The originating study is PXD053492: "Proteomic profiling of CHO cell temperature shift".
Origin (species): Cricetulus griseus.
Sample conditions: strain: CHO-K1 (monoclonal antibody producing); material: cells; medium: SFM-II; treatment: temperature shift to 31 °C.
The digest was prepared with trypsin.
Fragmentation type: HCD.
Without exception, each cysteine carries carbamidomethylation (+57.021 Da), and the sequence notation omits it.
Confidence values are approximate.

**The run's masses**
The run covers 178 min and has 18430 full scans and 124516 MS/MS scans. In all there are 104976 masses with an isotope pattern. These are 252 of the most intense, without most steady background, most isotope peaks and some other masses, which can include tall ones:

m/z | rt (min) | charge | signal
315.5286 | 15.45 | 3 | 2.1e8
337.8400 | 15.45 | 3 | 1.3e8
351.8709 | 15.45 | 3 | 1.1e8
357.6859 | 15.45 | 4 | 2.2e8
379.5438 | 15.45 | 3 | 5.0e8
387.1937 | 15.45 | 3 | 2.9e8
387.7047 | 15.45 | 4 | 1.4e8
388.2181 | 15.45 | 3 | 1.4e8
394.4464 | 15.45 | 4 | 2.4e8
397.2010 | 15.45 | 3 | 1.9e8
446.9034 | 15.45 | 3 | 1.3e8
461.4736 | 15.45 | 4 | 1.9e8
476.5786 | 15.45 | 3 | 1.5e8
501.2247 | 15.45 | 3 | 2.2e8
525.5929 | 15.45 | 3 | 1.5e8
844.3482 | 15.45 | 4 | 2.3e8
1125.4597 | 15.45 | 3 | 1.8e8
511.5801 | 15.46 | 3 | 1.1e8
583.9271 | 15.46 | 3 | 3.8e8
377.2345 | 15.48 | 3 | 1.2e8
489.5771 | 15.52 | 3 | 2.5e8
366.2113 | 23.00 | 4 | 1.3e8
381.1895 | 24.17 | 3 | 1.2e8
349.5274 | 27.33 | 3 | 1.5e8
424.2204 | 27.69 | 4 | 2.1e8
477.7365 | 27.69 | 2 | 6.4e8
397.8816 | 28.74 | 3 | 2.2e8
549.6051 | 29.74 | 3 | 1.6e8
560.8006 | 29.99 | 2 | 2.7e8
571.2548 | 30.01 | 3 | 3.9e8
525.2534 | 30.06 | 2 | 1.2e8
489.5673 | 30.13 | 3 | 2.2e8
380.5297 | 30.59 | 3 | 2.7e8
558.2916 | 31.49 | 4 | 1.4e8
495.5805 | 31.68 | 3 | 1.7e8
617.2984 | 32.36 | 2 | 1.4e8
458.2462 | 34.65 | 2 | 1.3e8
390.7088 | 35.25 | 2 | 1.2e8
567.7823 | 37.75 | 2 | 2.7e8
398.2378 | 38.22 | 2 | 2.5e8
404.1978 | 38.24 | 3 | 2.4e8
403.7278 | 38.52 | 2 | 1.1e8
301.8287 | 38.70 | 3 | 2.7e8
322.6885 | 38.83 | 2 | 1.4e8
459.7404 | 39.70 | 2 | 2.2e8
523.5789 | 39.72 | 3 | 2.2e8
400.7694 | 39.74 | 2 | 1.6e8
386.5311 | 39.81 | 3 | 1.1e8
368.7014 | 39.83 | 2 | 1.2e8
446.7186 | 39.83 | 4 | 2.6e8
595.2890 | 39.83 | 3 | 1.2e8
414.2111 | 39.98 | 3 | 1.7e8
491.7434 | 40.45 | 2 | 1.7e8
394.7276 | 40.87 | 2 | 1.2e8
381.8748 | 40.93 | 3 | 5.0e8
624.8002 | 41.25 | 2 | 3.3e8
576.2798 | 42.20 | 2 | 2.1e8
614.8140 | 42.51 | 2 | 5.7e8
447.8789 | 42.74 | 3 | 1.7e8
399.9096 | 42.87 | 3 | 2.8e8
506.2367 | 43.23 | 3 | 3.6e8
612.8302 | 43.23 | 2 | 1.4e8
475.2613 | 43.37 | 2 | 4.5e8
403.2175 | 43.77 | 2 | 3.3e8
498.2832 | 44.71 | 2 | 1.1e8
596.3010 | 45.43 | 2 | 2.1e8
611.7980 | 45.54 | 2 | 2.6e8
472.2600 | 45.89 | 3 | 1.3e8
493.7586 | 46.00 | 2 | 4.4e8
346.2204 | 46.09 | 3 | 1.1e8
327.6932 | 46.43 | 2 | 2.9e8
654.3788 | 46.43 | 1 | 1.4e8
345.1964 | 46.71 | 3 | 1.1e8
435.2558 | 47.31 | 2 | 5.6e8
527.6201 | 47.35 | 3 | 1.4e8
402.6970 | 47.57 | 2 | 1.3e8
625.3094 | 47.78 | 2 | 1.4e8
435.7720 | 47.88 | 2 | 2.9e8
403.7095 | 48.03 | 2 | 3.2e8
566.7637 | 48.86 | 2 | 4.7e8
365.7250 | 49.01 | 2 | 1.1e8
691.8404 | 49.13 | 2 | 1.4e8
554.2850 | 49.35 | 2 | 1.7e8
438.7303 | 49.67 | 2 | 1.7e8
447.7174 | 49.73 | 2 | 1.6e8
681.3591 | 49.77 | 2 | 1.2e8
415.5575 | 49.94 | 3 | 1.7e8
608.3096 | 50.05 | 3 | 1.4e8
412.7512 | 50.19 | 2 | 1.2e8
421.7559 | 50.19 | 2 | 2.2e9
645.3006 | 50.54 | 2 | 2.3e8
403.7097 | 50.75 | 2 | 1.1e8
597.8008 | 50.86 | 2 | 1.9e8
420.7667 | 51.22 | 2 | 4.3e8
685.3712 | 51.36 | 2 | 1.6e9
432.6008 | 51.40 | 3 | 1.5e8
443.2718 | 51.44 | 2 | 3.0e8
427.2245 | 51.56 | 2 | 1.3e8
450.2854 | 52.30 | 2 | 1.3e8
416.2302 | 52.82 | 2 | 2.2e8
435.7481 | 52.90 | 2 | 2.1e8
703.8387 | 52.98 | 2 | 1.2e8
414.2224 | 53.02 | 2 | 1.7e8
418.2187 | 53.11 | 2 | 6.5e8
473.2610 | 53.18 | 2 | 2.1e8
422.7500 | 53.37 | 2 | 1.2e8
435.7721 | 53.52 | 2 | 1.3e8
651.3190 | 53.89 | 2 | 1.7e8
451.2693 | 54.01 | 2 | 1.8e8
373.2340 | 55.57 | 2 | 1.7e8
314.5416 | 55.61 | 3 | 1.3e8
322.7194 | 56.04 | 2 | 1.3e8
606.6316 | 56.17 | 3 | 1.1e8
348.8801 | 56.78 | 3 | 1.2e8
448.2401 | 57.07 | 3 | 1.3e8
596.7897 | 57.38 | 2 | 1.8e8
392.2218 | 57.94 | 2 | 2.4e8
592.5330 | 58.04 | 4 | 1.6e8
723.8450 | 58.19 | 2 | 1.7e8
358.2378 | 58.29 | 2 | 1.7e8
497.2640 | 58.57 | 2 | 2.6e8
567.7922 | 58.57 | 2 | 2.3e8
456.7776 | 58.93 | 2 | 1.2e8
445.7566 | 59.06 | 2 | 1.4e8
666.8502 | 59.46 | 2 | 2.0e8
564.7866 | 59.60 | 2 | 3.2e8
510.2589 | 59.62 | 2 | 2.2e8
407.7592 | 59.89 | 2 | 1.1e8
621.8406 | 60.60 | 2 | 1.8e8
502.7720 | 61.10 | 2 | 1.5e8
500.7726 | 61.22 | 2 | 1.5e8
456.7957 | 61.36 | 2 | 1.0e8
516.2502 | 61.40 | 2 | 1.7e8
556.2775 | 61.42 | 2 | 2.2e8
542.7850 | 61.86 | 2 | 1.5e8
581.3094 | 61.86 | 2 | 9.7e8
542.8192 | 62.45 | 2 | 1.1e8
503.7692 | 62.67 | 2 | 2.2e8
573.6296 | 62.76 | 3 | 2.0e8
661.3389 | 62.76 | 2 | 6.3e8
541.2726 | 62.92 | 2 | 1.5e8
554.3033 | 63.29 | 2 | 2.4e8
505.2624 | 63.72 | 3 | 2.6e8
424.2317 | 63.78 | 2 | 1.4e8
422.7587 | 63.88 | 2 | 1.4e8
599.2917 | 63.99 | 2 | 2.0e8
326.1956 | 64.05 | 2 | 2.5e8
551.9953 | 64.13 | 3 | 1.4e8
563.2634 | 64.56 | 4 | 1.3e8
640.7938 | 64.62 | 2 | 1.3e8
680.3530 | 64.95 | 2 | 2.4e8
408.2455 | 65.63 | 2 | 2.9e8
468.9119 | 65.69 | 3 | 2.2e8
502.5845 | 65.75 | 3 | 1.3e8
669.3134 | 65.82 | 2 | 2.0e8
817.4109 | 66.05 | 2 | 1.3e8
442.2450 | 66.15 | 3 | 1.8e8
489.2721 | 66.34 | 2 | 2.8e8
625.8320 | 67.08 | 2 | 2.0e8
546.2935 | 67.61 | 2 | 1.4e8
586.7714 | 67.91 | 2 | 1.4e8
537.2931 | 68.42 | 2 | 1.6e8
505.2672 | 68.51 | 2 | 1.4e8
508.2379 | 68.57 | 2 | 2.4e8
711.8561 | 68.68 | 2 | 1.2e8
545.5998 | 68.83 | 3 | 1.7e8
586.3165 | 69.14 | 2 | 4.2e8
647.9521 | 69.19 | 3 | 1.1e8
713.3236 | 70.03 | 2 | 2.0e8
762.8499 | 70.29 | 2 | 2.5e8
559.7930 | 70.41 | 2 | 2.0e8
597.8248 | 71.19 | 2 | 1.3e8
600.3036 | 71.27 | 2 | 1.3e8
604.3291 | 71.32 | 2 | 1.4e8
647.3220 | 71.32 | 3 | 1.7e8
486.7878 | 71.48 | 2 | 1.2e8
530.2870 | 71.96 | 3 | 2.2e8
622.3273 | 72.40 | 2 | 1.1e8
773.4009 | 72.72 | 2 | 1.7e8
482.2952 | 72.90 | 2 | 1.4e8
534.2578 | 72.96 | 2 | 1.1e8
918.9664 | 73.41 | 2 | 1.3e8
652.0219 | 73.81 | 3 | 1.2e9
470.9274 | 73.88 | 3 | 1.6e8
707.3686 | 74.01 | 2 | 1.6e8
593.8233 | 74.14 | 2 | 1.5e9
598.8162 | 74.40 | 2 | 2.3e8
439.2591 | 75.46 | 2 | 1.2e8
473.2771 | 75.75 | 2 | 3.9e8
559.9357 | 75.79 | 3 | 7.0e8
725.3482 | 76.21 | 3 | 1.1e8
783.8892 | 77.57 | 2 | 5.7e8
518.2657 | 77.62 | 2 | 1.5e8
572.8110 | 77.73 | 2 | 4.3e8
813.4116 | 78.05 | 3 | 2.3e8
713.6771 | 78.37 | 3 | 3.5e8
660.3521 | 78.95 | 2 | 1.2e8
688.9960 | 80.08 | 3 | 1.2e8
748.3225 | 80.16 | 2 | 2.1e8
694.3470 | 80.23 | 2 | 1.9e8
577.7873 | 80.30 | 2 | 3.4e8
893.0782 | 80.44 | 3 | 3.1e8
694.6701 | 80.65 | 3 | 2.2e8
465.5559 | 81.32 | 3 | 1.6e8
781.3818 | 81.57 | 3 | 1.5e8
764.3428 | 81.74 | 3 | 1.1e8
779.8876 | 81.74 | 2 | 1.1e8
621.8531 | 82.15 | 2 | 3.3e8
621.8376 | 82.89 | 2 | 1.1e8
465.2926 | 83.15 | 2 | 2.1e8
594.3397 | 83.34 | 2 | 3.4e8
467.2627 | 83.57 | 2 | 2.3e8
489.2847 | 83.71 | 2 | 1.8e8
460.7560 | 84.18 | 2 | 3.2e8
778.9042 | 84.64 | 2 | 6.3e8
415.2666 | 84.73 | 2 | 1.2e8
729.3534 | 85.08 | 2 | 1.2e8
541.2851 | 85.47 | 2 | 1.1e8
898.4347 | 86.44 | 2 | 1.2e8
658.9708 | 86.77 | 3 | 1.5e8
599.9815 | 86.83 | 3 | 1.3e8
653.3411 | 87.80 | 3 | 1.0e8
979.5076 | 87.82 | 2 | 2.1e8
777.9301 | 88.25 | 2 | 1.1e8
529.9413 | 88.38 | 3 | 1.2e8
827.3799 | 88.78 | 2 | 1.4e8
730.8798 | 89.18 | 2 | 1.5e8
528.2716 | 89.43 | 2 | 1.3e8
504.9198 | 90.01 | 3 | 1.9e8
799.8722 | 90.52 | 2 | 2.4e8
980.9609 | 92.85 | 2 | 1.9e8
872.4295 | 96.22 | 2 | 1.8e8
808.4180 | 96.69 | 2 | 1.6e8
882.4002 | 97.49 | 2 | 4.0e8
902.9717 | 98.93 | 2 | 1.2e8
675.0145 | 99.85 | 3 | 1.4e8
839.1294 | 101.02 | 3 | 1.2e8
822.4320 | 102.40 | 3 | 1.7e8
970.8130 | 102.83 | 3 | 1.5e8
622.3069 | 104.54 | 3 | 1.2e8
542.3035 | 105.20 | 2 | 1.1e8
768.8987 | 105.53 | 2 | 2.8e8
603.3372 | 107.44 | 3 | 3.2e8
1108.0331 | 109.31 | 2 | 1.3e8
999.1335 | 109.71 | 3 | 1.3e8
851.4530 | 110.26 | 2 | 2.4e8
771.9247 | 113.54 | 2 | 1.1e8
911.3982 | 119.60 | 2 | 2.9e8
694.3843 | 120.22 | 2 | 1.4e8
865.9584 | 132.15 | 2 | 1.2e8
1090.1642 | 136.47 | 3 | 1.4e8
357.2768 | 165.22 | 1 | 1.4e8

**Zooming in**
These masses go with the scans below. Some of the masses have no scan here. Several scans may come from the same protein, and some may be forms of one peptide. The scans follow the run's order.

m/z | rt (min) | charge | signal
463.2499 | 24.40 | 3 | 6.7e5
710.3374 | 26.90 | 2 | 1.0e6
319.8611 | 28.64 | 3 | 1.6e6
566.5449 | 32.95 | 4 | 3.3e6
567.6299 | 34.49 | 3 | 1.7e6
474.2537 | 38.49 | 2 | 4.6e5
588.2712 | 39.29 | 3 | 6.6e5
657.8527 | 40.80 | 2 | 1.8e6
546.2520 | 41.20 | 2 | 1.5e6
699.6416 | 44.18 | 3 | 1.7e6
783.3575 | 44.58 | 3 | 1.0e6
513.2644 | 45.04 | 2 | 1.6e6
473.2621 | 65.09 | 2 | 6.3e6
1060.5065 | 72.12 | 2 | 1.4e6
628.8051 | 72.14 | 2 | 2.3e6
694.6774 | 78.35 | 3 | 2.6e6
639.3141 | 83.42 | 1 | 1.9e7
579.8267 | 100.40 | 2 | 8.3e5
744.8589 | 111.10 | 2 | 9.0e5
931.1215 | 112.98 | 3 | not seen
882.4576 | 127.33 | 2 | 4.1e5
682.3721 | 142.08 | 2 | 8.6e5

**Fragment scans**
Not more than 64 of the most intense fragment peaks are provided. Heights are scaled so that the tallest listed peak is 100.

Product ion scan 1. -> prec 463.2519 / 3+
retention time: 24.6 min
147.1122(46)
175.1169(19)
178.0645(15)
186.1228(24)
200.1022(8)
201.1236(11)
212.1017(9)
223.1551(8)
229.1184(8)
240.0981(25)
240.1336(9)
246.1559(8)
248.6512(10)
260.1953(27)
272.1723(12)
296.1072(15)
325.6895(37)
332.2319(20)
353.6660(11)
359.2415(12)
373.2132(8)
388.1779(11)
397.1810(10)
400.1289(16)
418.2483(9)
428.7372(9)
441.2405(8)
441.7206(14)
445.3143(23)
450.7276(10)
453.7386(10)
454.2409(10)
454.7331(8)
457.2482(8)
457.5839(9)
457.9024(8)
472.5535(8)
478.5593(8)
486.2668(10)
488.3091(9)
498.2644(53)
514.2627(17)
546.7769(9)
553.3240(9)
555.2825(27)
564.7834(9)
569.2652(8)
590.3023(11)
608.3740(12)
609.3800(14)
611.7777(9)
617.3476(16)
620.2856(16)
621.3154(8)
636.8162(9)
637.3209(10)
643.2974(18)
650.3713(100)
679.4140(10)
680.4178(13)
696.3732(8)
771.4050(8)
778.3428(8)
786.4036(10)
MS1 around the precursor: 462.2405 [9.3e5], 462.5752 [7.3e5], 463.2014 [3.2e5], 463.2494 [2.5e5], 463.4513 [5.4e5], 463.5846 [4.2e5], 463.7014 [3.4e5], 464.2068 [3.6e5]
Rank 1: VREEEKEVELK 99%
Peak identities: 147.1122: y1, 260.1953: y2, 488.3091: y4, 617.3476: y5, 514.2627: b4, 643.2974: b5, 771.4050: b6, 450.7276: b7++, 564.7834: b9++, 621.3154: b10++, 428.7372: y7-H2O++, 441.7206: b7-H2O++, 486.2668: a4, 457.2482: precursor-H2O+++, 457.5839: precursor-NH3+++

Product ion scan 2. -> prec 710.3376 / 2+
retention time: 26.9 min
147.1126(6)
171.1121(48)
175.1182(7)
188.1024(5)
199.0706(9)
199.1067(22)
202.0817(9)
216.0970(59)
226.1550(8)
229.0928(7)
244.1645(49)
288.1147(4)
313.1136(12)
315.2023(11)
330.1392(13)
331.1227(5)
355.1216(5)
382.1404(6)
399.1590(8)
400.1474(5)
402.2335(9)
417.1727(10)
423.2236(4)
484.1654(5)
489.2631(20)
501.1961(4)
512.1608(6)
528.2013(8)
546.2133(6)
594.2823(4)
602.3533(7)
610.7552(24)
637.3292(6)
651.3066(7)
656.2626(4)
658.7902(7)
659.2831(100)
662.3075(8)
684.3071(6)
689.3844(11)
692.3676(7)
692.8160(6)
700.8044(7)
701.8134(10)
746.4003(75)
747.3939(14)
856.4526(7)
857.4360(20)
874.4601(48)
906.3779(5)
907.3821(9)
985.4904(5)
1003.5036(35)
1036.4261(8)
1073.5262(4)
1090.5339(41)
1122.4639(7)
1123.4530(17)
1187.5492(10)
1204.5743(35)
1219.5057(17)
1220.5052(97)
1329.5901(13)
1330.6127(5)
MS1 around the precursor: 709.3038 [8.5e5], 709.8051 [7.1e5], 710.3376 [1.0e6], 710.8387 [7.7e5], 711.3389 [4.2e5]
Rank 1: TNNSEQGSLSSAPK 99%
Peak identities: 147.1126: y1, 244.1645: y2, 315.2023: y3, 402.2335: y4, 489.2631: y5, 602.3533: y6, 689.3844: y7, 746.4003: y8, 874.4601: y9, 1003.5036: y10, 1090.5339: y11, 1204.5743: y12, 216.0970: b2, 330.1392: b3, 417.1727: b4, 546.2133: b5, 226.1550: y2-H2O, 856.4526: y9-H2O, 857.4360: y9-NH3, 985.4904: y10-H2O, 1187.5492: y12-NH3, 594.2823: y12-NH3++, 651.3066: y13-NH3++, 199.0706: b2-NH3, 313.1136: b3-NH3, 399.1590: b4-H2O, 400.1474: b4-NH3, 528.2013: b5-H2O, 656.2626: b6-H2O, 188.1024: a2, 202.0817: internal-NS, 229.0928: internal-NN, 331.1227: internal-NSE

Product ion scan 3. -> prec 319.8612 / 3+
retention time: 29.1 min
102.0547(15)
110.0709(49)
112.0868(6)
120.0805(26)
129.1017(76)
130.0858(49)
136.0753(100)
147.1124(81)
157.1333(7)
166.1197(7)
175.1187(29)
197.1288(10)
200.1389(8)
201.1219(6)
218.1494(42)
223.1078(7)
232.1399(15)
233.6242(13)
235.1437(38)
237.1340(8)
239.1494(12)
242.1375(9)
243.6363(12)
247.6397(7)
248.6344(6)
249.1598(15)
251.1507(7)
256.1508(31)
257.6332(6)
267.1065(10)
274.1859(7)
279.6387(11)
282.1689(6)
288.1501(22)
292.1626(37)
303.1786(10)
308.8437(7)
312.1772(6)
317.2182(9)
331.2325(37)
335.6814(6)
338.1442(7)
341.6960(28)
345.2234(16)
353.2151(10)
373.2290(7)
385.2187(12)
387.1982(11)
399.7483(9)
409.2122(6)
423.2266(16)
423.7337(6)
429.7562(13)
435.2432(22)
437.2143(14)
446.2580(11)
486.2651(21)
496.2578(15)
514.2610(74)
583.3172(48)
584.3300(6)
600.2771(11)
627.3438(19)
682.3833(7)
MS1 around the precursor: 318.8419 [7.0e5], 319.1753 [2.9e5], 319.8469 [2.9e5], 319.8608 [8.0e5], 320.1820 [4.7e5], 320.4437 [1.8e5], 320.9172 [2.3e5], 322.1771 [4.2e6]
Rank 1: VREEILAK 99%
Peak identities: 147.1124: y1, 218.1494: y2, 331.2325: y3, 166.1197: y3++, 429.7562: y7++, 385.2187: b3, 514.2610: b4, 257.6332: b4++, 627.3438: b5, 129.1017: y1-H2O, 130.0858: y1-NH3, 200.1389: y2-H2O, 201.1219: y2-NH3, 239.1494: b2-NH3, 120.0805: b2-NH3++, 486.2651: a4, 102.0547: imm(E), 112.0868: imm(R-NH3)
Likely also present: LYVHEAVK/3 at m/z 320.18, with 317.2182: y3, 446.2580: y4, 583.3172: y5, 682.3833: y6

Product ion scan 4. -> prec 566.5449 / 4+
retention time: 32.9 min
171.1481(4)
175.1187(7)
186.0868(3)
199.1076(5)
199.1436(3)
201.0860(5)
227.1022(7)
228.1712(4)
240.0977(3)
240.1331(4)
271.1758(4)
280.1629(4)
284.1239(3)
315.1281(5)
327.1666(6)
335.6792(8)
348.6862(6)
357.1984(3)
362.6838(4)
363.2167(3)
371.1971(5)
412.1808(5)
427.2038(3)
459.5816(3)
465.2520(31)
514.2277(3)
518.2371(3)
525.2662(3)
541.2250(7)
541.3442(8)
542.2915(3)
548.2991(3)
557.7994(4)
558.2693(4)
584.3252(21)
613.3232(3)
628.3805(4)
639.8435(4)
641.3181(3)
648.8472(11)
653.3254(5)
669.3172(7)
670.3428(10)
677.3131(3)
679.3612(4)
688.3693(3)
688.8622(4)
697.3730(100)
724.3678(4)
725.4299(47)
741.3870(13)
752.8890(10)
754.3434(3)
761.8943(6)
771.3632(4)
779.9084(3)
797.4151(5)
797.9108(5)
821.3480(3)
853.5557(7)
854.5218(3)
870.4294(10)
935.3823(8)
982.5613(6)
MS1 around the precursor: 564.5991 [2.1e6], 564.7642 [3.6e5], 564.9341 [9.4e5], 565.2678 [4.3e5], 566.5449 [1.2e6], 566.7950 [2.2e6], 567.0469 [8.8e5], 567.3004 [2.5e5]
Rank 1: VKDAQQAEPEGQEKPSPAVVR 99%
Peak identities: 175.1187: y1, 541.3442: y5, 271.1758: y5++, 628.3805: y6, 725.4299: y7, 363.2167: y7++, 982.5613: y9, 584.3252: y11++, 648.8472: y12++, 697.3730: y13++, 465.2520: y13+++, 761.8943: y14++, 797.4151: y15++, 228.1712: b2, 542.2915: b5, 335.6792: b6++, 741.3870: b7, 371.1971: b7++, 870.4294: b8, 639.8435: y12-H2O++, 688.3693: y13-H2O++, 688.8622: y13-NH3++, 752.8890: y14-H2O++, 199.1076: b4-NH3++, 525.2662: b5-NH3, 653.3254: b6-NH3, 327.1666: b6-NH3++, 724.3678: b7-NH3, 362.6838: b7-NH3++, 427.2038: b8-NH3++, 171.1481: internal-VV-CO, 186.0868: internal-GQ, 199.1436: internal-VV, 201.0860: internal-AE, 227.1022: internal-EP, 284.1239: internal-PEG, 315.1281: internal-DAQ, 412.1808: internal-PEGQ, 541.2250: internal-PEGQE, 669.3172: internal-PEGQEK, 797.9108: y15++ 13C

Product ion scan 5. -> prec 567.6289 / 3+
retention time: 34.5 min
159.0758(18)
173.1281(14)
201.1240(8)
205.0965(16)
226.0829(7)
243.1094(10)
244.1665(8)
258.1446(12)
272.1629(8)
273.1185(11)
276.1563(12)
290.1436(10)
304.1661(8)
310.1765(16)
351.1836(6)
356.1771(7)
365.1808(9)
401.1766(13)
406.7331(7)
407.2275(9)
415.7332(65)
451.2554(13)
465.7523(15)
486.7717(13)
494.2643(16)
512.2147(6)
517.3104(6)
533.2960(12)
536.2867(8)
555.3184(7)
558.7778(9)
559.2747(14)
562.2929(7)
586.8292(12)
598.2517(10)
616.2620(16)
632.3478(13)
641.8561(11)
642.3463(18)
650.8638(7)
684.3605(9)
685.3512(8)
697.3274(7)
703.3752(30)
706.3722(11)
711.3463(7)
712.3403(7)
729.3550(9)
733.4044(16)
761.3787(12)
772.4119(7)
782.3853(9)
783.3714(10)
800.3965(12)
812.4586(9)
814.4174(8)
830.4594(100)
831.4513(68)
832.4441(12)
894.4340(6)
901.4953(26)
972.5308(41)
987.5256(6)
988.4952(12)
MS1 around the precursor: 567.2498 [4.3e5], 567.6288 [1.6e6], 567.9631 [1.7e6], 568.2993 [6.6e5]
Rank 1: TGNQQSIAAPTVKEEK 99%
Peak identities: 276.1563: y2, 533.2960: y4, 733.4044: y6, 830.4594: y7, 415.7332: y7++, 901.4953: y8, 451.2554: y8++, 972.5308: y9, 486.7717: y9++, 586.8292: y11++, 650.8638: y12++, 159.0758: b2, 273.1185: b3, 401.1766: b4, 616.2620: b6, 729.3550: b7, 800.3965: b8, 258.1446: y2-H2O, 812.4586: y7-H2O, 406.7331: y7-H2O++, 407.2275: y7-NH3++, 641.8561: y12-H2O++, 642.3463: y12-NH3++, 706.3722: y13-NH3++, 512.2147: b5-NH3, 598.2517: b6-H2O, 711.3463: b7-H2O, 782.3853: b8-H2O, 783.3714: b8-NH3, 173.1281: internal-SI-CO, 201.1240: internal-SI, 243.1094: internal-NQ
Likely also present: FGVQADRVDK/2 at m/z 567.80, with 205.0965: b2, 304.1661: b3, 517.3104: y4, 703.3752: y6, 987.5256: y9

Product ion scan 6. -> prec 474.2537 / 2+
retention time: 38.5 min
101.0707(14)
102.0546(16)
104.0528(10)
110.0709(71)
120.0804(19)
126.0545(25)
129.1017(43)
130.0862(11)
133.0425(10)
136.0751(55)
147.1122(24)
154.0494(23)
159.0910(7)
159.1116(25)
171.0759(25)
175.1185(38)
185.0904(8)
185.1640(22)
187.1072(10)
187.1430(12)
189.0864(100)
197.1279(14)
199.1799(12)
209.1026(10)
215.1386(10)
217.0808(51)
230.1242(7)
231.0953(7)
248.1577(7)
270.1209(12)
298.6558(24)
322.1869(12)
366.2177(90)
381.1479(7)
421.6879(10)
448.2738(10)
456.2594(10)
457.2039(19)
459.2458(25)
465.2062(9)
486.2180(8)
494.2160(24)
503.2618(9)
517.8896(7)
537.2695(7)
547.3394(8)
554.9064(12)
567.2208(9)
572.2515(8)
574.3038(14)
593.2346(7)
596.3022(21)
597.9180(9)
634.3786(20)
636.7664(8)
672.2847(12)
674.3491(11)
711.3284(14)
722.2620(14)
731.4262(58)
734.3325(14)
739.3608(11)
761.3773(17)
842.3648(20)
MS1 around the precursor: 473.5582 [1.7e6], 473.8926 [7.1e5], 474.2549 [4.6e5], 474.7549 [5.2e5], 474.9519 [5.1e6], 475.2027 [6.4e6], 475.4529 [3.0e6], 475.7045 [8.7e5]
Rank 1: SEPSVSITK 99%
Peak identities: 147.1122: y1, 248.1577: y2, 448.2738: y4, 547.3394: y5, 634.3786: y6, 731.4262: y7, 366.2177: y7++, 217.0808: b2, 129.1017: y1-H2O, 130.0862: y1-NH3, 189.0864: a2, 102.0546: imm(E)
Likely also present: SEEAHAEDSVMDHHFR/4 at m/z 474.95, with 175.1185: y1, 322.1869: y2, 459.2458: y3, 596.3022: y4, 711.3284: y5, 842.3648: y6

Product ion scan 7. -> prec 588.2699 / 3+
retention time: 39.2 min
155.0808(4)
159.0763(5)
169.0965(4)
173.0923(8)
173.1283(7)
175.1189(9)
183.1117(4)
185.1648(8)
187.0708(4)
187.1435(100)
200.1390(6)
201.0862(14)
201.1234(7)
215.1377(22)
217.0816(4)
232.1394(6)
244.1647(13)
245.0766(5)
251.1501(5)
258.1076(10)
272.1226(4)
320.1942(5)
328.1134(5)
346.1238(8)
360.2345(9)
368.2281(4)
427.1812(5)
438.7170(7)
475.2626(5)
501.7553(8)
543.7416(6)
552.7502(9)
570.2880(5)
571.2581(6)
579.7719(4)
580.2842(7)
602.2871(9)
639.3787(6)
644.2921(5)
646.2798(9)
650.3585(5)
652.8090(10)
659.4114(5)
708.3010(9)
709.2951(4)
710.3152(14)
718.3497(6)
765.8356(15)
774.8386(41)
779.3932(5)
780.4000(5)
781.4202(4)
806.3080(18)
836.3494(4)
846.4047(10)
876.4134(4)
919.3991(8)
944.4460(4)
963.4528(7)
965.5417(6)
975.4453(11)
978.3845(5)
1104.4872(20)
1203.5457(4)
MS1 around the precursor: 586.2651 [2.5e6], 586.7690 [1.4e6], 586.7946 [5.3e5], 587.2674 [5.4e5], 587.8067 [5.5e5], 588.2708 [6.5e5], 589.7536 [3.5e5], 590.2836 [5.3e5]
Rank 1: TIEDTVEEQNEDKGR 99%
Peak identities: 175.1189: y1, 232.1394: y2, 360.2345: y3, 475.2626: y4, 718.3497: y6, 846.4047: y7, 975.4453: y8, 1104.4872: y9, 552.7502: y9++, 1203.5457: y10, 602.2871: y10++, 652.8090: y11++, 710.3152: y12++, 774.8386: y13++, 215.1377: b2, 543.7416: y9-H2O++, 644.2921: y11-NH3++, 765.8356: y13-H2O++, 187.1435: a2, 173.1283: internal-TV-CO, 183.1117: internal-TV-H2O, 201.1234: internal-TV, 217.0816: internal-DT, 245.0766: internal-ED, 258.1076: internal-EQ, 328.1134: internal-EDT-H2O, 346.1238: internal-EDT

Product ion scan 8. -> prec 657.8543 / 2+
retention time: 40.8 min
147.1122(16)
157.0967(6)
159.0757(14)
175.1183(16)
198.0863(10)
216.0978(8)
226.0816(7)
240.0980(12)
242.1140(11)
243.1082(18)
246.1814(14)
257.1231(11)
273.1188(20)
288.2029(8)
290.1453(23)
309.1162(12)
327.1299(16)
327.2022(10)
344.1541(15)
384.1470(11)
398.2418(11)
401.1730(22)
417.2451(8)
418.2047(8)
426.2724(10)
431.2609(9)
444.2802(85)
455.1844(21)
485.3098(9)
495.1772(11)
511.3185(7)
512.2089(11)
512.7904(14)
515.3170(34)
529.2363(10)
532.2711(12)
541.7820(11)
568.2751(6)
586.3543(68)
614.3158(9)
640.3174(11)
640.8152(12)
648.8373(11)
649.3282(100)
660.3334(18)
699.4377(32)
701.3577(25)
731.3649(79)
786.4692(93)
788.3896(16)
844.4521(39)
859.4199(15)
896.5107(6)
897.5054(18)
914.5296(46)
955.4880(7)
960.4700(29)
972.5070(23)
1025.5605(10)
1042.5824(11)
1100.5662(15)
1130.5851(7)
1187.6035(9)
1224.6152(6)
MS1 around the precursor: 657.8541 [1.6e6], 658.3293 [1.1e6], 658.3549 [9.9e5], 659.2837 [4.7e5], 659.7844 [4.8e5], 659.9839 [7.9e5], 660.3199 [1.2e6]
Against scan 5, this peptide measures about 386.17 Da lighter. The peaks in common include that scan's b2, b3 and b4. Shifted by that mass: that scan's y7 to 444.2802 (y4 here), y8 to 515.3170 (y5 here), y9 to 586.3543 (y6 here).
Rank 1: TGNQQSIAAPTVK 99%
Peak identities: 147.1122: y1, 246.1814: y2, 444.2802: y4, 515.3170: y5, 586.3543: y6, 699.4377: y7, 786.4692: y8, 914.5296: y9, 1042.5824: y10, 159.0757: b2, 273.1188: b3, 401.1730: b4, 529.2363: b5, 426.2724: y4-H2O, 896.5107: y9-H2O, 897.5054: y9-NH3, 1025.5605: y10-NH3, 512.7904: y10-H2O++, 384.1470: b4-NH3, 512.2089: b5-NH3, 243.1082: internal-NQ, 257.1231: internal-QQ
Likely also present: QSQQIAQDELR/2 at m/z 658.33, with 175.1183: y1, 216.0978: b2, 288.2029: y2, 344.1541: b3, 417.2451: y3, 532.2711: y4, 660.3334: y5, 731.3649: y6, 844.4521: y7, 972.5070: y8, 1100.5662: y9, 1187.6035: y10

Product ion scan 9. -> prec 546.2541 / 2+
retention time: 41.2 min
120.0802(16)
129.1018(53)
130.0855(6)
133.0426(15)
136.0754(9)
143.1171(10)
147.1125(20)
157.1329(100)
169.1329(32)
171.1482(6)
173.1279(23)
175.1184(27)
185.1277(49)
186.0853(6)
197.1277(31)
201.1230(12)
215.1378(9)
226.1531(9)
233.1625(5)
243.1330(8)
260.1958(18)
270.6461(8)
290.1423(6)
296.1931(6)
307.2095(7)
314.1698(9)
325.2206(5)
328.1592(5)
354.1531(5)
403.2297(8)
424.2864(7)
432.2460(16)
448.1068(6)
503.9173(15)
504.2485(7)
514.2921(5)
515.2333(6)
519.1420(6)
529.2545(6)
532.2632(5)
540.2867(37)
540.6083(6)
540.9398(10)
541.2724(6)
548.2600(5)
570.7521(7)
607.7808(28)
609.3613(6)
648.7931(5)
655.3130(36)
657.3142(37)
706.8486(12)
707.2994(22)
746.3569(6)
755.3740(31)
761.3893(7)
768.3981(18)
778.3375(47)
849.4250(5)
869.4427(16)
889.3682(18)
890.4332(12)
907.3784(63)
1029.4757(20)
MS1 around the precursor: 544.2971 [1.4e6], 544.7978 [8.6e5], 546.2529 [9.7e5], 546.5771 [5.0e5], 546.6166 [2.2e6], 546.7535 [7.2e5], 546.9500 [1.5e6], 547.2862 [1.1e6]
Rank 1: ALEACDGDLK 99%
Peak identities: 147.1125: y1, 260.1958: y2, 432.2460: y4, 707.2994: y6, 354.1531: y6++, 778.3375: y7, 907.3784: y8, 185.1277: b2, 314.1698: b3, 129.1018: y1-H2O, 130.0855: y1-NH3, 529.2545: y5-H2O, 889.3682: y8-H2O, 157.1329: a2, 133.0426: imm(C(cam))
Likely also present: KPVVGQCTIDHLDR/3 at m/z 546.62, with 175.1184: y1, 226.1531: b2, 290.1423: y2, 325.2206: b3, 403.2297: y3, 540.2867: y4, 655.3130: y5, 768.3981: y6, 869.4427: y7, 1029.4757: y8

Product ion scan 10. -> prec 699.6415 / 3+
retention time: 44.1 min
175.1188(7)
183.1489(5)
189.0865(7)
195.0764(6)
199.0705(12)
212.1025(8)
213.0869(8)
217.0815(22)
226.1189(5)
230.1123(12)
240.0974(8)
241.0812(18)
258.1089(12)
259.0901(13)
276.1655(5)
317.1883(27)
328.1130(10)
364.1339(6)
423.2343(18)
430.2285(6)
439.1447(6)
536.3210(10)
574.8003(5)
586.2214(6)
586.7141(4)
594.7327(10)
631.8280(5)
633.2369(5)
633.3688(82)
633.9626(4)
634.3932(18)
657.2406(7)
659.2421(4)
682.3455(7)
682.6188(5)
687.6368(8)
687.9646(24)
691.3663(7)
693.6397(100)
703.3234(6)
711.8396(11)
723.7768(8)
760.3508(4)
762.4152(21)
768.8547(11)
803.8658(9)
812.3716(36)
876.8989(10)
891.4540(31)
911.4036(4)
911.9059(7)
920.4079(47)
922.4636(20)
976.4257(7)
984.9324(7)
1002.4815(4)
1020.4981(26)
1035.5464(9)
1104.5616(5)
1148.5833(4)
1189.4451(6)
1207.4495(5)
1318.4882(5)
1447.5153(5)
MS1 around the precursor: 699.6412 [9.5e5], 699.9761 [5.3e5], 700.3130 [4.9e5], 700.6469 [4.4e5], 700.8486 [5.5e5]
Rank 1: QESESNCNKEEEPIFTR 99%
Peak identities: 175.1188: y1, 276.1655: y2, 423.2343: y3, 536.3210: y4, 633.3688: y5, 317.1883: y5++, 762.4152: y6, 891.4540: y7, 1020.4981: y8, 1148.5833: y9, 574.8003: y9++, 631.8280: y10++, 711.8396: y11++, 768.8547: y12++, 812.3716: y13++, 876.8989: y14++, 920.4079: y15++, 984.9324: y16++, 258.1089: b2, 1002.4815: y8-H2O, 703.3234: y11-NH3++, 760.3508: y12-NH3++, 803.8658: y13-NH3++, 911.4036: y15-H2O++, 911.9059: y15-NH3++, 976.4257: y16-NH3++, 240.0974: b2-H2O, 241.0812: b2-NH3, 328.1130: b3-NH3, 657.2406: b6-H2O, 1189.4451: b10-NH3, 594.7327: b10-H2O++, 1318.4882: b11-NH3, 659.2421: b11-H2O++, 1447.5153: b12-NH3, 723.7768: b12-H2O++, 230.1123: a2, 693.6397: precursor-H2O+++, 189.0865: internal-ES-CO, 199.0705: internal-ES-H2O, 217.0815: internal-ES, 259.0901: internal-EE

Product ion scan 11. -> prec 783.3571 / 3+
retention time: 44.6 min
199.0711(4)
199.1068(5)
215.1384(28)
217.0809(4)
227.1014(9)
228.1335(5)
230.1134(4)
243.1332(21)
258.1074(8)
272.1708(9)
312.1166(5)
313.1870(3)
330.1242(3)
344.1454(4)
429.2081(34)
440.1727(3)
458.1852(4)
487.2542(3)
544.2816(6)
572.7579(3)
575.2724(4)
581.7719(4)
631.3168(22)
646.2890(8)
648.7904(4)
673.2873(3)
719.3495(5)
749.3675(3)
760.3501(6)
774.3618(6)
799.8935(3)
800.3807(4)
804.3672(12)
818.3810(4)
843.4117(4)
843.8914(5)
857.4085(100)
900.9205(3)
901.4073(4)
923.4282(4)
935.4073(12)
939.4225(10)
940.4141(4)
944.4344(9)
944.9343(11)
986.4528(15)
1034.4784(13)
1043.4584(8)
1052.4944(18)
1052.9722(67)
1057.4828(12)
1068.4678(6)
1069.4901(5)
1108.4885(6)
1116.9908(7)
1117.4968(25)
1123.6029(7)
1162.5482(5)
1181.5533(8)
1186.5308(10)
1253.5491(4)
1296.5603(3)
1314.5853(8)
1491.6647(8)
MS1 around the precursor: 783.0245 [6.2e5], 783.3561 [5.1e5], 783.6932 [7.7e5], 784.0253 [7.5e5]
Rank 1: SEKETTQMVQEAEPESGSQPR 99%
Peak identities: 272.1708: y2, 487.2542: y4, 544.2816: y5, 631.3168: y6, 760.3501: y7, 857.4085: y8, 429.2081: y8++, 986.4528: y9, 1057.4828: y10, 1186.5308: y11, 1314.5853: y12, 217.0809: b2, 575.2724: b5, 804.3672: b7, 935.4073: b8, 1034.4784: b9, 1162.5482: b10, 581.7719: b10++, 646.2890: b11++, 1491.6647: b13, 1296.5603: y12-H2O, 648.7904: y12-H2O++, 199.0711: b2-H2O, 572.7579: b10-H2O++, 673.2873: b12-NH3++, 199.1068: internal-EP-CO, 227.1014: internal-EP, 228.1335: internal-VQ, 230.1134: internal-TQ, 258.1074: internal-QE, 458.1852: internal-QEAE

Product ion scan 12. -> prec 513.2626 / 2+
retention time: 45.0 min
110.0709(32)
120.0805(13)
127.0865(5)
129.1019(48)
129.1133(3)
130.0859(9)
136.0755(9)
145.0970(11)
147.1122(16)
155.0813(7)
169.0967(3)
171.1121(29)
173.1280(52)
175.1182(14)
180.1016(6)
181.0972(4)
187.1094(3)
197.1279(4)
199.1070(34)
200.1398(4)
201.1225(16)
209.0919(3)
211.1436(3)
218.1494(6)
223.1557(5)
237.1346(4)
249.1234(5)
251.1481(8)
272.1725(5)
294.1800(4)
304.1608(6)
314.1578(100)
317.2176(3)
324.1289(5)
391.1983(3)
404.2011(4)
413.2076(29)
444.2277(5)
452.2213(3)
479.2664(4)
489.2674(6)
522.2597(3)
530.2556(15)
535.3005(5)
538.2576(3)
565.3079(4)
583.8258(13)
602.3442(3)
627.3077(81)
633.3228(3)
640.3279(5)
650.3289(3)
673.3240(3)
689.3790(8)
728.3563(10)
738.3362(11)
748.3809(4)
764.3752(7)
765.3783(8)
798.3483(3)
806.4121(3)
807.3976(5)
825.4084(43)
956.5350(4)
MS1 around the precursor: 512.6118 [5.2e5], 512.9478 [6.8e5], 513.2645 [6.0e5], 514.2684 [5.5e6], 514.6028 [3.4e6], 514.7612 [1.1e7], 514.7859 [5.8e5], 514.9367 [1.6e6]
Rank 1: SLPTPPEER 99%
Peak identities: 175.1182: y1, 304.1608: y2, 530.2556: y4, 627.3077: y5, 314.1578: y5++, 728.3563: y6, 825.4084: y7, 413.2076: y7++, 201.1225: b2, 807.3976: y7-H2O, 404.2011: y7-H2O++, 173.1280: a2, 171.1121: internal-PT-CO, 181.0972: internal-PT-H2O, 199.1070: internal-PT, 211.1436: internal-LP, 129.1133: imm(R)

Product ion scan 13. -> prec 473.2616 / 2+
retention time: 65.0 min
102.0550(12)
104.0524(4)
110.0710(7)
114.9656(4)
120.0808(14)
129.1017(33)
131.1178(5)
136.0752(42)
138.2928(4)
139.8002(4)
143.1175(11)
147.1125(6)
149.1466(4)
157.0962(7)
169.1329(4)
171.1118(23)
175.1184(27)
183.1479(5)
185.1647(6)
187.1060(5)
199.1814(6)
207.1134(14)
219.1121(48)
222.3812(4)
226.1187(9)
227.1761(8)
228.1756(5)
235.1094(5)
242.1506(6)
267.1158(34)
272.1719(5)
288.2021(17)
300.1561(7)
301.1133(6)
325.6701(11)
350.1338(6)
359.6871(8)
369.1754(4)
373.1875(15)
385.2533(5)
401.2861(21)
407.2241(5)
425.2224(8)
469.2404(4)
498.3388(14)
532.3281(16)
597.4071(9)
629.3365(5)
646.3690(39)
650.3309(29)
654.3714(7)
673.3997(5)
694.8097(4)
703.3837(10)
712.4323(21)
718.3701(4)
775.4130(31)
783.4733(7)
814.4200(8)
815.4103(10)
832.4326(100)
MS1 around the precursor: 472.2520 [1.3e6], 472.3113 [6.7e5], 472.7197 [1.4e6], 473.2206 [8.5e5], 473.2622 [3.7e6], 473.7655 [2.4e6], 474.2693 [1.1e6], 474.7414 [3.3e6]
Rank 1: LGENMILR 99%
Peak identities: 175.1184: y1, 288.2021: y2, 401.2861: y3, 532.3281: y4, 646.3690: y5, 775.4130: y6, 832.4326: y7, 171.1118: b2, 300.1561: b3, 629.3365: y5-NH3, 814.4200: y7-H2O, 815.4103: y7-NH3, 143.1175: a2, 301.1133: internal-GEN, 102.0550: imm(E), 104.0524: imm(M)
Likely also present: YADVIIPR/2 at m/z 473.77, with 235.1094: b2, 272.1719: y2, 350.1338: b3, 385.2533: y3, 498.3388: y4, 597.4071: y5, 712.4323: y6, 783.4733: y7

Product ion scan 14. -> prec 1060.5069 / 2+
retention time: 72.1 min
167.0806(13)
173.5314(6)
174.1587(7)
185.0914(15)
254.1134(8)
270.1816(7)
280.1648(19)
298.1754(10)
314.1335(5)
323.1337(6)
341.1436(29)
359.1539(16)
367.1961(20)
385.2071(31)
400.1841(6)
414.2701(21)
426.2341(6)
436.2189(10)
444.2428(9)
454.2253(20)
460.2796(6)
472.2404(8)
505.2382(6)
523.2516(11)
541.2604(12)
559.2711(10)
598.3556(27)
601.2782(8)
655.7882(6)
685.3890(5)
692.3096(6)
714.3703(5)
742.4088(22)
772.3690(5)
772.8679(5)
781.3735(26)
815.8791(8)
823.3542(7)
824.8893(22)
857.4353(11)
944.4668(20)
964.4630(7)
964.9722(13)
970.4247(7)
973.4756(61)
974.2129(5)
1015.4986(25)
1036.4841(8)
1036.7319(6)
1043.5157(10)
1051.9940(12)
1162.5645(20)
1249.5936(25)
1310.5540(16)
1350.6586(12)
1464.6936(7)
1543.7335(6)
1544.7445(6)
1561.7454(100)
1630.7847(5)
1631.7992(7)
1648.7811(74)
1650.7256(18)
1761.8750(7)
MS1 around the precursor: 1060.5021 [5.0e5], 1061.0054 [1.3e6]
Rank 1: SSPSISPNTSFASDGSPSPGIK 99%
Peak identities: 414.2701: y4, 598.3556: y6, 685.3890: y7, 742.4088: y8, 857.4353: y9, 944.4668: y10, 1015.4986: y11, 1162.5645: y12, 1249.5936: y13, 1350.6586: y14, 1464.6936: y15, 1561.7454: y16, 781.3735: y16++, 1648.7811: y17, 824.8893: y17++, 1761.8750: y18, 973.4756: y20++, 359.1539: b4, 472.2404: b5, 559.2711: b6, 1543.7335: y16-H2O, 772.3690: y16-H2O++, 772.8679: y16-NH3++, 1630.7847: y17-H2O, 815.8791: y17-H2O++, 964.4630: y20-H2O++, 964.9722: y20-NH3++, 254.1134: b3-H2O, 341.1436: b4-H2O, 454.2253: b5-H2O, 541.2604: b6-H2O, 444.2428: a5, 1051.9940: precursor-NH3++, 167.0806: internal-SP-H2O, 185.0914: internal-SP, 280.1648: internal-PSI-H2O, 298.1754: internal-PSI, 385.2071: internal-SPSI, 400.1841: internal-SPNT, 1544.7445: y16-H2O 13C, 1631.7992: y17-H2O 13C

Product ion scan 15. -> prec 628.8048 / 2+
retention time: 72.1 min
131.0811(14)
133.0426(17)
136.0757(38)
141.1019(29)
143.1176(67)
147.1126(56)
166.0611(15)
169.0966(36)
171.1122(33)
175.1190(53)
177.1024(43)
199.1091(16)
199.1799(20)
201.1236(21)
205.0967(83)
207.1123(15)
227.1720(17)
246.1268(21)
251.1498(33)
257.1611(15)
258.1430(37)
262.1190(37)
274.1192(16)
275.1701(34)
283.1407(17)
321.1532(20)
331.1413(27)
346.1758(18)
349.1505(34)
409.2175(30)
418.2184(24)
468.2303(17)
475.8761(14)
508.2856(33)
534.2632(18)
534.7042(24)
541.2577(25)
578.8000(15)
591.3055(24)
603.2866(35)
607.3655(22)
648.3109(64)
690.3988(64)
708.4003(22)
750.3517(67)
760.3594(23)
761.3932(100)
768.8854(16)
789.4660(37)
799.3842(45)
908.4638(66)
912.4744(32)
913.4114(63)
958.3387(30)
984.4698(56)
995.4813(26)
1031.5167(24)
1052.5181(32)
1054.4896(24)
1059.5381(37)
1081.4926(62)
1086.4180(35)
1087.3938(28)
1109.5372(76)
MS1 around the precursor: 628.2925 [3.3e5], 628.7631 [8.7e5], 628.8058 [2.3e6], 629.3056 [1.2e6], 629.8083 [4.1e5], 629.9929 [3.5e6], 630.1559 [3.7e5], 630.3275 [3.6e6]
Rank 1: FGGSFLNCVQK 99%
Peak identities: 147.1126: y1, 275.1701: y2, 534.2632: y4, 648.3109: y5, 761.3932: y6, 908.4638: y7, 1052.5181: y9, 1109.5372: y10, 205.0967: b2, 262.1190: b3, 349.1505: b4, 257.1611: y2-H2O, 258.1430: y2-NH3, 331.1413: b4-H2O, 177.1024: a2, 321.1532: a4, 133.0426: imm(C(cam))

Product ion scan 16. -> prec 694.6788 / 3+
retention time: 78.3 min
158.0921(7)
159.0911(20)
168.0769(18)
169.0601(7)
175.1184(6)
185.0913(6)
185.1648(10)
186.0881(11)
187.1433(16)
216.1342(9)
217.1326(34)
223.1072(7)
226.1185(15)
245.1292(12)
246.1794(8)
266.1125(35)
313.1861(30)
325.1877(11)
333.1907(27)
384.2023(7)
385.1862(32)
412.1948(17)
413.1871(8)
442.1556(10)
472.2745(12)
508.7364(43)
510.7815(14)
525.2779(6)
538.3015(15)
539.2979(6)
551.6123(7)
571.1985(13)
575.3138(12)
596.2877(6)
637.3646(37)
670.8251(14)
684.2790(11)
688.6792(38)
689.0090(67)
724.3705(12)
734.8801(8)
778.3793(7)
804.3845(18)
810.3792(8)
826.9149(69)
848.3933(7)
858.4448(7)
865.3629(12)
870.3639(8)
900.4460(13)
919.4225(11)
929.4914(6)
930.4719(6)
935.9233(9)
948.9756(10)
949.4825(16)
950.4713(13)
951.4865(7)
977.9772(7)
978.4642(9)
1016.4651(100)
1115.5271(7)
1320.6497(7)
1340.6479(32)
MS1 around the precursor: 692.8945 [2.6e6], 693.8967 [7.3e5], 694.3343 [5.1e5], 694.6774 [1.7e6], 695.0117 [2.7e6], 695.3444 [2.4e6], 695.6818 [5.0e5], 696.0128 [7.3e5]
Rank 1: QGPFPSKPQVPDNDEIWK 99%
Peak identities: 333.1907: y2, 575.3138: y4, 804.3845: y6, 919.4225: y7, 1016.4651: y8, 508.7364: y8++, 1115.5271: y9, 1340.6479: y11, 670.8251: y11++, 734.8801: y12++, 778.3793: y13++, 826.9149: y14++, 900.4460: y15++, 948.9756: y16++, 186.0881: b2, 168.0769: b2-H2O, 169.0601: b2-NH3, 266.1125: b3-NH3, 412.1948: b4-H2O, 413.1871: b4-NH3, 596.2877: b6-H2O, 724.3705: b7-H2O, 949.4825: b9-H2O, 950.4713: b9-NH3, 525.2779: b10-NH3++, 810.3792: b15-NH3++, 158.0921: a2, 688.6792: precursor-H2O+++, 689.0090: precursor-NH3+++, 185.0913: internal-PS, 216.1342: internal-SK, 217.1326: internal-PF-CO, 226.1185: internal-PQ, 245.1292: internal-PF, 313.1861: internal-PSK, 325.1877: internal-PQV, 442.1556: internal-PDND, 571.1985: internal-PDNDE, 637.3646: internal-PSKPQV, 684.2790: internal-PDNDEI, 159.0911: imm(W)

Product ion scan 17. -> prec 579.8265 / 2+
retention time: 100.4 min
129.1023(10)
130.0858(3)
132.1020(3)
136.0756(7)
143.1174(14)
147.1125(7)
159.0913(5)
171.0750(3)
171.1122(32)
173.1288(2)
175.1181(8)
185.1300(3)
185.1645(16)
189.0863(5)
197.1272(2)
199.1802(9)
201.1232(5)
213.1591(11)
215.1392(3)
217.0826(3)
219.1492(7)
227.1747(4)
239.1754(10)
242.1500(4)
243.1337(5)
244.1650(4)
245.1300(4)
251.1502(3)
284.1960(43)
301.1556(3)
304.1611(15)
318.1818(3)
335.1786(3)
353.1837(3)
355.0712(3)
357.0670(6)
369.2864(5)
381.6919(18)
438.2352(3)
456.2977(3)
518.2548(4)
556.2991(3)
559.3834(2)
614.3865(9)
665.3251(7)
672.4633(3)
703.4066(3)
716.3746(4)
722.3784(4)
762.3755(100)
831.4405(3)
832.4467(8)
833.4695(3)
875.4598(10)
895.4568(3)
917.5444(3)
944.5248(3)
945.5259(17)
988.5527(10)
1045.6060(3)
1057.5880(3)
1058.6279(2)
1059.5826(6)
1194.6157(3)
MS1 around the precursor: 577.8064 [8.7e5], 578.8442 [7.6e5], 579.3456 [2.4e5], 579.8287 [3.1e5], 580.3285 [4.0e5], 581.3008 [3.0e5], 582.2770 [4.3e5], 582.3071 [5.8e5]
Rank 1: VALLPFVDER 99%
Peak identities: 175.1181: y1, 304.1611: y2, 518.2548: y4, 665.3251: y5, 762.3755: y6, 381.6919: y6++, 875.4598: y7, 438.2352: y7++, 988.5527: y8, 1059.5826: y9, 171.1122: b2, 284.1960: b3, 143.1174: a2, 185.1300: internal-AL, 199.1802: internal-LL-CO, 227.1747: internal-LL, 245.1300: internal-PF

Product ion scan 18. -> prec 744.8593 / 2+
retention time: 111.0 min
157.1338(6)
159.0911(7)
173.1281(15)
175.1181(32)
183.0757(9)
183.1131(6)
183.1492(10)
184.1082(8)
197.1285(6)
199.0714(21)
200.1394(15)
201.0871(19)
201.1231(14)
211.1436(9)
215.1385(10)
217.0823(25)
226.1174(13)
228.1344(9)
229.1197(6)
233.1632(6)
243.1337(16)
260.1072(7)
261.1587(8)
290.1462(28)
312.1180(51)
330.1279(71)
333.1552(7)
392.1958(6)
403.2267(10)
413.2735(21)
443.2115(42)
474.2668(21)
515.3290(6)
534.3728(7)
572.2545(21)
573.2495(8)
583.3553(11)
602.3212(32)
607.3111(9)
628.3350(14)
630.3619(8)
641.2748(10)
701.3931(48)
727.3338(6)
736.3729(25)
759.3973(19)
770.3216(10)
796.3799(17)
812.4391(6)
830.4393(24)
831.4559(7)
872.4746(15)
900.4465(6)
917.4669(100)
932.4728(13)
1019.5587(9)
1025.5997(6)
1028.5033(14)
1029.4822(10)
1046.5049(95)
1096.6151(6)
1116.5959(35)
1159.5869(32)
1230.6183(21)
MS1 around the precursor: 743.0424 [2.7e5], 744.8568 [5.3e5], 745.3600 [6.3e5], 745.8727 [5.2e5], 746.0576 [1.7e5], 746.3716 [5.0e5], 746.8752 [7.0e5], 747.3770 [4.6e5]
Rank 1: (ac)-ASELESEVQAIDR 99%
Peak identities: 175.1181: y1, 290.1462: y2, 403.2267: y3, 474.2668: y4, 602.3212: y5, 701.3931: y6, 830.4393: y7, 917.4669: y8, 1046.5049: y9, 1159.5869: y10, 201.0871: b2, 330.1279: b3, 443.2115: b4, 572.2545: b5, 900.4465: y8-NH3, 1028.5033: y9-H2O, 1029.4822: y9-NH3, 183.0757: b2-H2O, 312.1180: b3-H2O, 641.2748: b6-H2O, 770.3216: b7-H2O, 199.0714: internal-SE-H2O, 200.1394: internal-VQ-CO, 201.1231: internal-EV-CO, 215.1385: internal-EL-CO, 217.0823: internal-SE, 228.1344: internal-VQ, 229.1197: internal-EV, 243.1337: internal-EL

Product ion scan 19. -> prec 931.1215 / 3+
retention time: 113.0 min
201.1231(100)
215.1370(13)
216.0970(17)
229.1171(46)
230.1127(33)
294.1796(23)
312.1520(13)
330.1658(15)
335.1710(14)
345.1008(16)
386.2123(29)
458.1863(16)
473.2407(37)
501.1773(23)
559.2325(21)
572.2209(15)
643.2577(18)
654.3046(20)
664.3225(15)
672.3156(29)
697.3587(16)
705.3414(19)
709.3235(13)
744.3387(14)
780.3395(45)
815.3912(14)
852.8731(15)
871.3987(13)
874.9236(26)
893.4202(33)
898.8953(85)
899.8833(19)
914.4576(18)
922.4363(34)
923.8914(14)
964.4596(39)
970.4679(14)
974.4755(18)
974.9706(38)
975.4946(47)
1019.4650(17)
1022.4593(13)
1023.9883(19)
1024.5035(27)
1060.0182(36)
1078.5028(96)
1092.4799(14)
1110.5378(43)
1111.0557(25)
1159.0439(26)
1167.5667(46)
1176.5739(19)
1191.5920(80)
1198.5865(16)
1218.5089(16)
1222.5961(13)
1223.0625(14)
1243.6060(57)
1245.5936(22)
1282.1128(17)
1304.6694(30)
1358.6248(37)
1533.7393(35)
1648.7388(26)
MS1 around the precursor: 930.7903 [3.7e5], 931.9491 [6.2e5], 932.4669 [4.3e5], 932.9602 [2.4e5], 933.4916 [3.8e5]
Rank 1: DLTQNTAVSIN(deam)FKDPQFAEDYVFK 85%; else other 15%
Peak identities: 294.1796: y2, 1243.6060: y10, 1358.6248: y11, 874.9236: y14++, 974.9706: y16++, 1024.5035: y17++, 1060.0182: y18++, 1110.5378: y19++, 1167.5667: y20++, 1282.1128: y22++, 229.1171: b2, 330.1658: b3, 744.3387: b7, 654.3046: y5-NH3, 922.4363: y15-H2O++, 1159.0439: y20-NH3++, 1222.5961: y21-H2O++, 1223.0625: y21-NH3++, 312.1520: b3-H2O, 201.1231: a2

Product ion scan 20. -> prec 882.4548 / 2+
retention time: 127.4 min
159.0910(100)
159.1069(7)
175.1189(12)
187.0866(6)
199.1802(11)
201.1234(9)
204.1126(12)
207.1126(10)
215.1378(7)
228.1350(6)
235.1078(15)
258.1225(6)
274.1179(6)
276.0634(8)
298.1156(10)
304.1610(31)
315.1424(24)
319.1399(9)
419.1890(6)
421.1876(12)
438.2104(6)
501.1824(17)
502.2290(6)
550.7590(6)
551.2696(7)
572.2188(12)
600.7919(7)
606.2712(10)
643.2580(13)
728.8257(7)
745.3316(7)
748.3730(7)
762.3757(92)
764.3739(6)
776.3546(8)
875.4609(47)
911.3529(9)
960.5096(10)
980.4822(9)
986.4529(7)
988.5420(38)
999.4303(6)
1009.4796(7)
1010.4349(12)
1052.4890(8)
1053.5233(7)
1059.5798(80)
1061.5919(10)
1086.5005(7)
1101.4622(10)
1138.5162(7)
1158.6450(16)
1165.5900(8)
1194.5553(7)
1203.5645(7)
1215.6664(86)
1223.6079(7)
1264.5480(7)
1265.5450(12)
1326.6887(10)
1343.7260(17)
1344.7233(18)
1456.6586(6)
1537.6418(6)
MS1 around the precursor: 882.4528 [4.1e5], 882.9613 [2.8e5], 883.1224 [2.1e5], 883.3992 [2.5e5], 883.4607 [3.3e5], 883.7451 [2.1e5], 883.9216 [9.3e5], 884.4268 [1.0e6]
Against scan 17, the neutral mass is about 605.26 Da heavier. Shared peaks include scan 17's y1, y2, y6, y7, y8 and y9.
Rank 1: YAWQGVALLPFVDER 99%
Peak identities: 175.1189: y1, 304.1610: y2, 419.1890: y3, 762.3757: y6, 875.4609: y7, 988.5420: y8, 1059.5798: y9, 1158.6450: y10, 1215.6664: y11, 1343.7260: y12, 235.1078: b2, 421.1876: b3, 606.2712: b5, 1326.6887: y12-NH3, 207.1126: a2, 228.1350: internal-GVA, 258.1225: internal-AW, 315.1424: internal-WQ, 159.0910: imm(W), 1344.7233: y12 13C

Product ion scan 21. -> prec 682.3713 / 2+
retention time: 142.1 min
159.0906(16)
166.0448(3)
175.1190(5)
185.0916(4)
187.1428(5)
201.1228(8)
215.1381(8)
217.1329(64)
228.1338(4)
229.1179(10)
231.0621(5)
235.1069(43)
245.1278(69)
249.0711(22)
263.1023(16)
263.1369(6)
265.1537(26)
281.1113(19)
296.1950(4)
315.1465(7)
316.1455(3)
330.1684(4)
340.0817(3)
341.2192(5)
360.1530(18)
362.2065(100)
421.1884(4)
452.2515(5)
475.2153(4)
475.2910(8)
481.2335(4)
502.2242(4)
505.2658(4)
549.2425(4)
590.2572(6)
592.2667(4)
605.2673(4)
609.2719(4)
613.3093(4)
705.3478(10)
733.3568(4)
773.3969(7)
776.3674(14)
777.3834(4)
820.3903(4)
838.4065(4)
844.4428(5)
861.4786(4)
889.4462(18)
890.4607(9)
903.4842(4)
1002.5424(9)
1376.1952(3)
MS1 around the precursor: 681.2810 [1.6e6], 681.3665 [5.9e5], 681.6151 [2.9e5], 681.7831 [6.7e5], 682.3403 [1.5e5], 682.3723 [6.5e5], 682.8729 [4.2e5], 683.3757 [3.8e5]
Relative to scan 20, the neutral mass is about 400.17 Da lighter. Recurring here: scan 20's b2 and b3. Moved by the same mass: scan 20's y6 to 362.2065 (y3 here), y7 to 475.2910 (y4 here).
Rank 1: YAWQGVALLPFV 99%
Peak identities: 265.1537: y2, 362.2065: y3, 475.2910: y4, 235.1069: b2, 421.1884: b3, 549.2425: b4, 776.3674: b7, 889.4462: b8, 1002.5424: b9, 228.1338: internal-GVA, 341.2192: internal-GVAL, 159.0906: imm(W)

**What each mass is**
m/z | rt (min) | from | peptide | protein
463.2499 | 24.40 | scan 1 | VREEEKEVELK | Prrc2c
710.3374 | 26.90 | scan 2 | TNNSEQGSLSSAPK | Lig3
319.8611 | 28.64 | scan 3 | VREEILAK | Xrn2
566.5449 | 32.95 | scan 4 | VKDAQQAEPEGQEKPSPAVVR | Prrc2c
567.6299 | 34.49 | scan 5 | TGNQQSIAAPTVKEEK | Prrc2c
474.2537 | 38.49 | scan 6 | SEPSVSITK | Prrc2c
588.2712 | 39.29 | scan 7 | TIEDTVEEQNEDKGR | Lig1
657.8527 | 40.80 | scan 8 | TGNQQSIAAPTVK | Prrc2c
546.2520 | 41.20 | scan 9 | ALEACDGDLK | Tsfm
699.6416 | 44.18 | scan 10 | QESESNCNKEEEPIFTR | Prrc2c
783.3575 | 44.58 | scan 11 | SEKETTQMVQEAEPESGSQPR | Prrc2c
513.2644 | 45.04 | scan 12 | SLPTPPEER | Prrc2c
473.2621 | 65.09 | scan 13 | LGENMILR | Tsfm
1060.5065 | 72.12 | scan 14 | SSPSISPNTSFASDGSPSPGIK | Xrn2
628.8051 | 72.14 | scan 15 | FGGSFLNCVQK | Heterogeneous nuclear ribonucleoprotein K (G3IAS8)
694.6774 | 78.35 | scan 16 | QGPFPSKPQVPDNDEIWK | Prrc2c
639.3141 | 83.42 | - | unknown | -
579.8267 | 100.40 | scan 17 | VALLPFVDER | Xrn2
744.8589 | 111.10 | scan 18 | (ac)-ASELESEVQAIDR | Ubr2
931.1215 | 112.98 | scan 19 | DLTQNTAVSIN(deam)FKDPQFAEDYVFK | Xrn2
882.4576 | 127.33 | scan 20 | YAWQGVALLPFVDER | Xrn2
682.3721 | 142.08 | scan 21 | YAWQGVALLPFV | Xrn2

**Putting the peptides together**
- Scans 1, 4, 5, 6, 8, 10, 11, 12 and 16: 9 peptides of Protein PRRC2C isoform X2 (Prrc2c, A0A9J7JSD1). These scans cover residues 430-447, 569-579, 601-617, 623-643, 890-898, 927-935, 1105-1120 and 2098-2118 of its 2870 residues.
- Scans 3, 14, 17, 19, 20 and 21: 6 peptides of 5'-3' exoribonuclease (Xrn2, A0A9J7JRX3). These scans cover residues 135-142, 470-491, 640-654 and 742-765 of its 948 residues.
- Scans 9 and 13: 2 peptides of Elongation factor Ts, mitochondrial (Tsfm, G3HW62). These scans cover residues 66-75 and 192-199 of its 326 residues.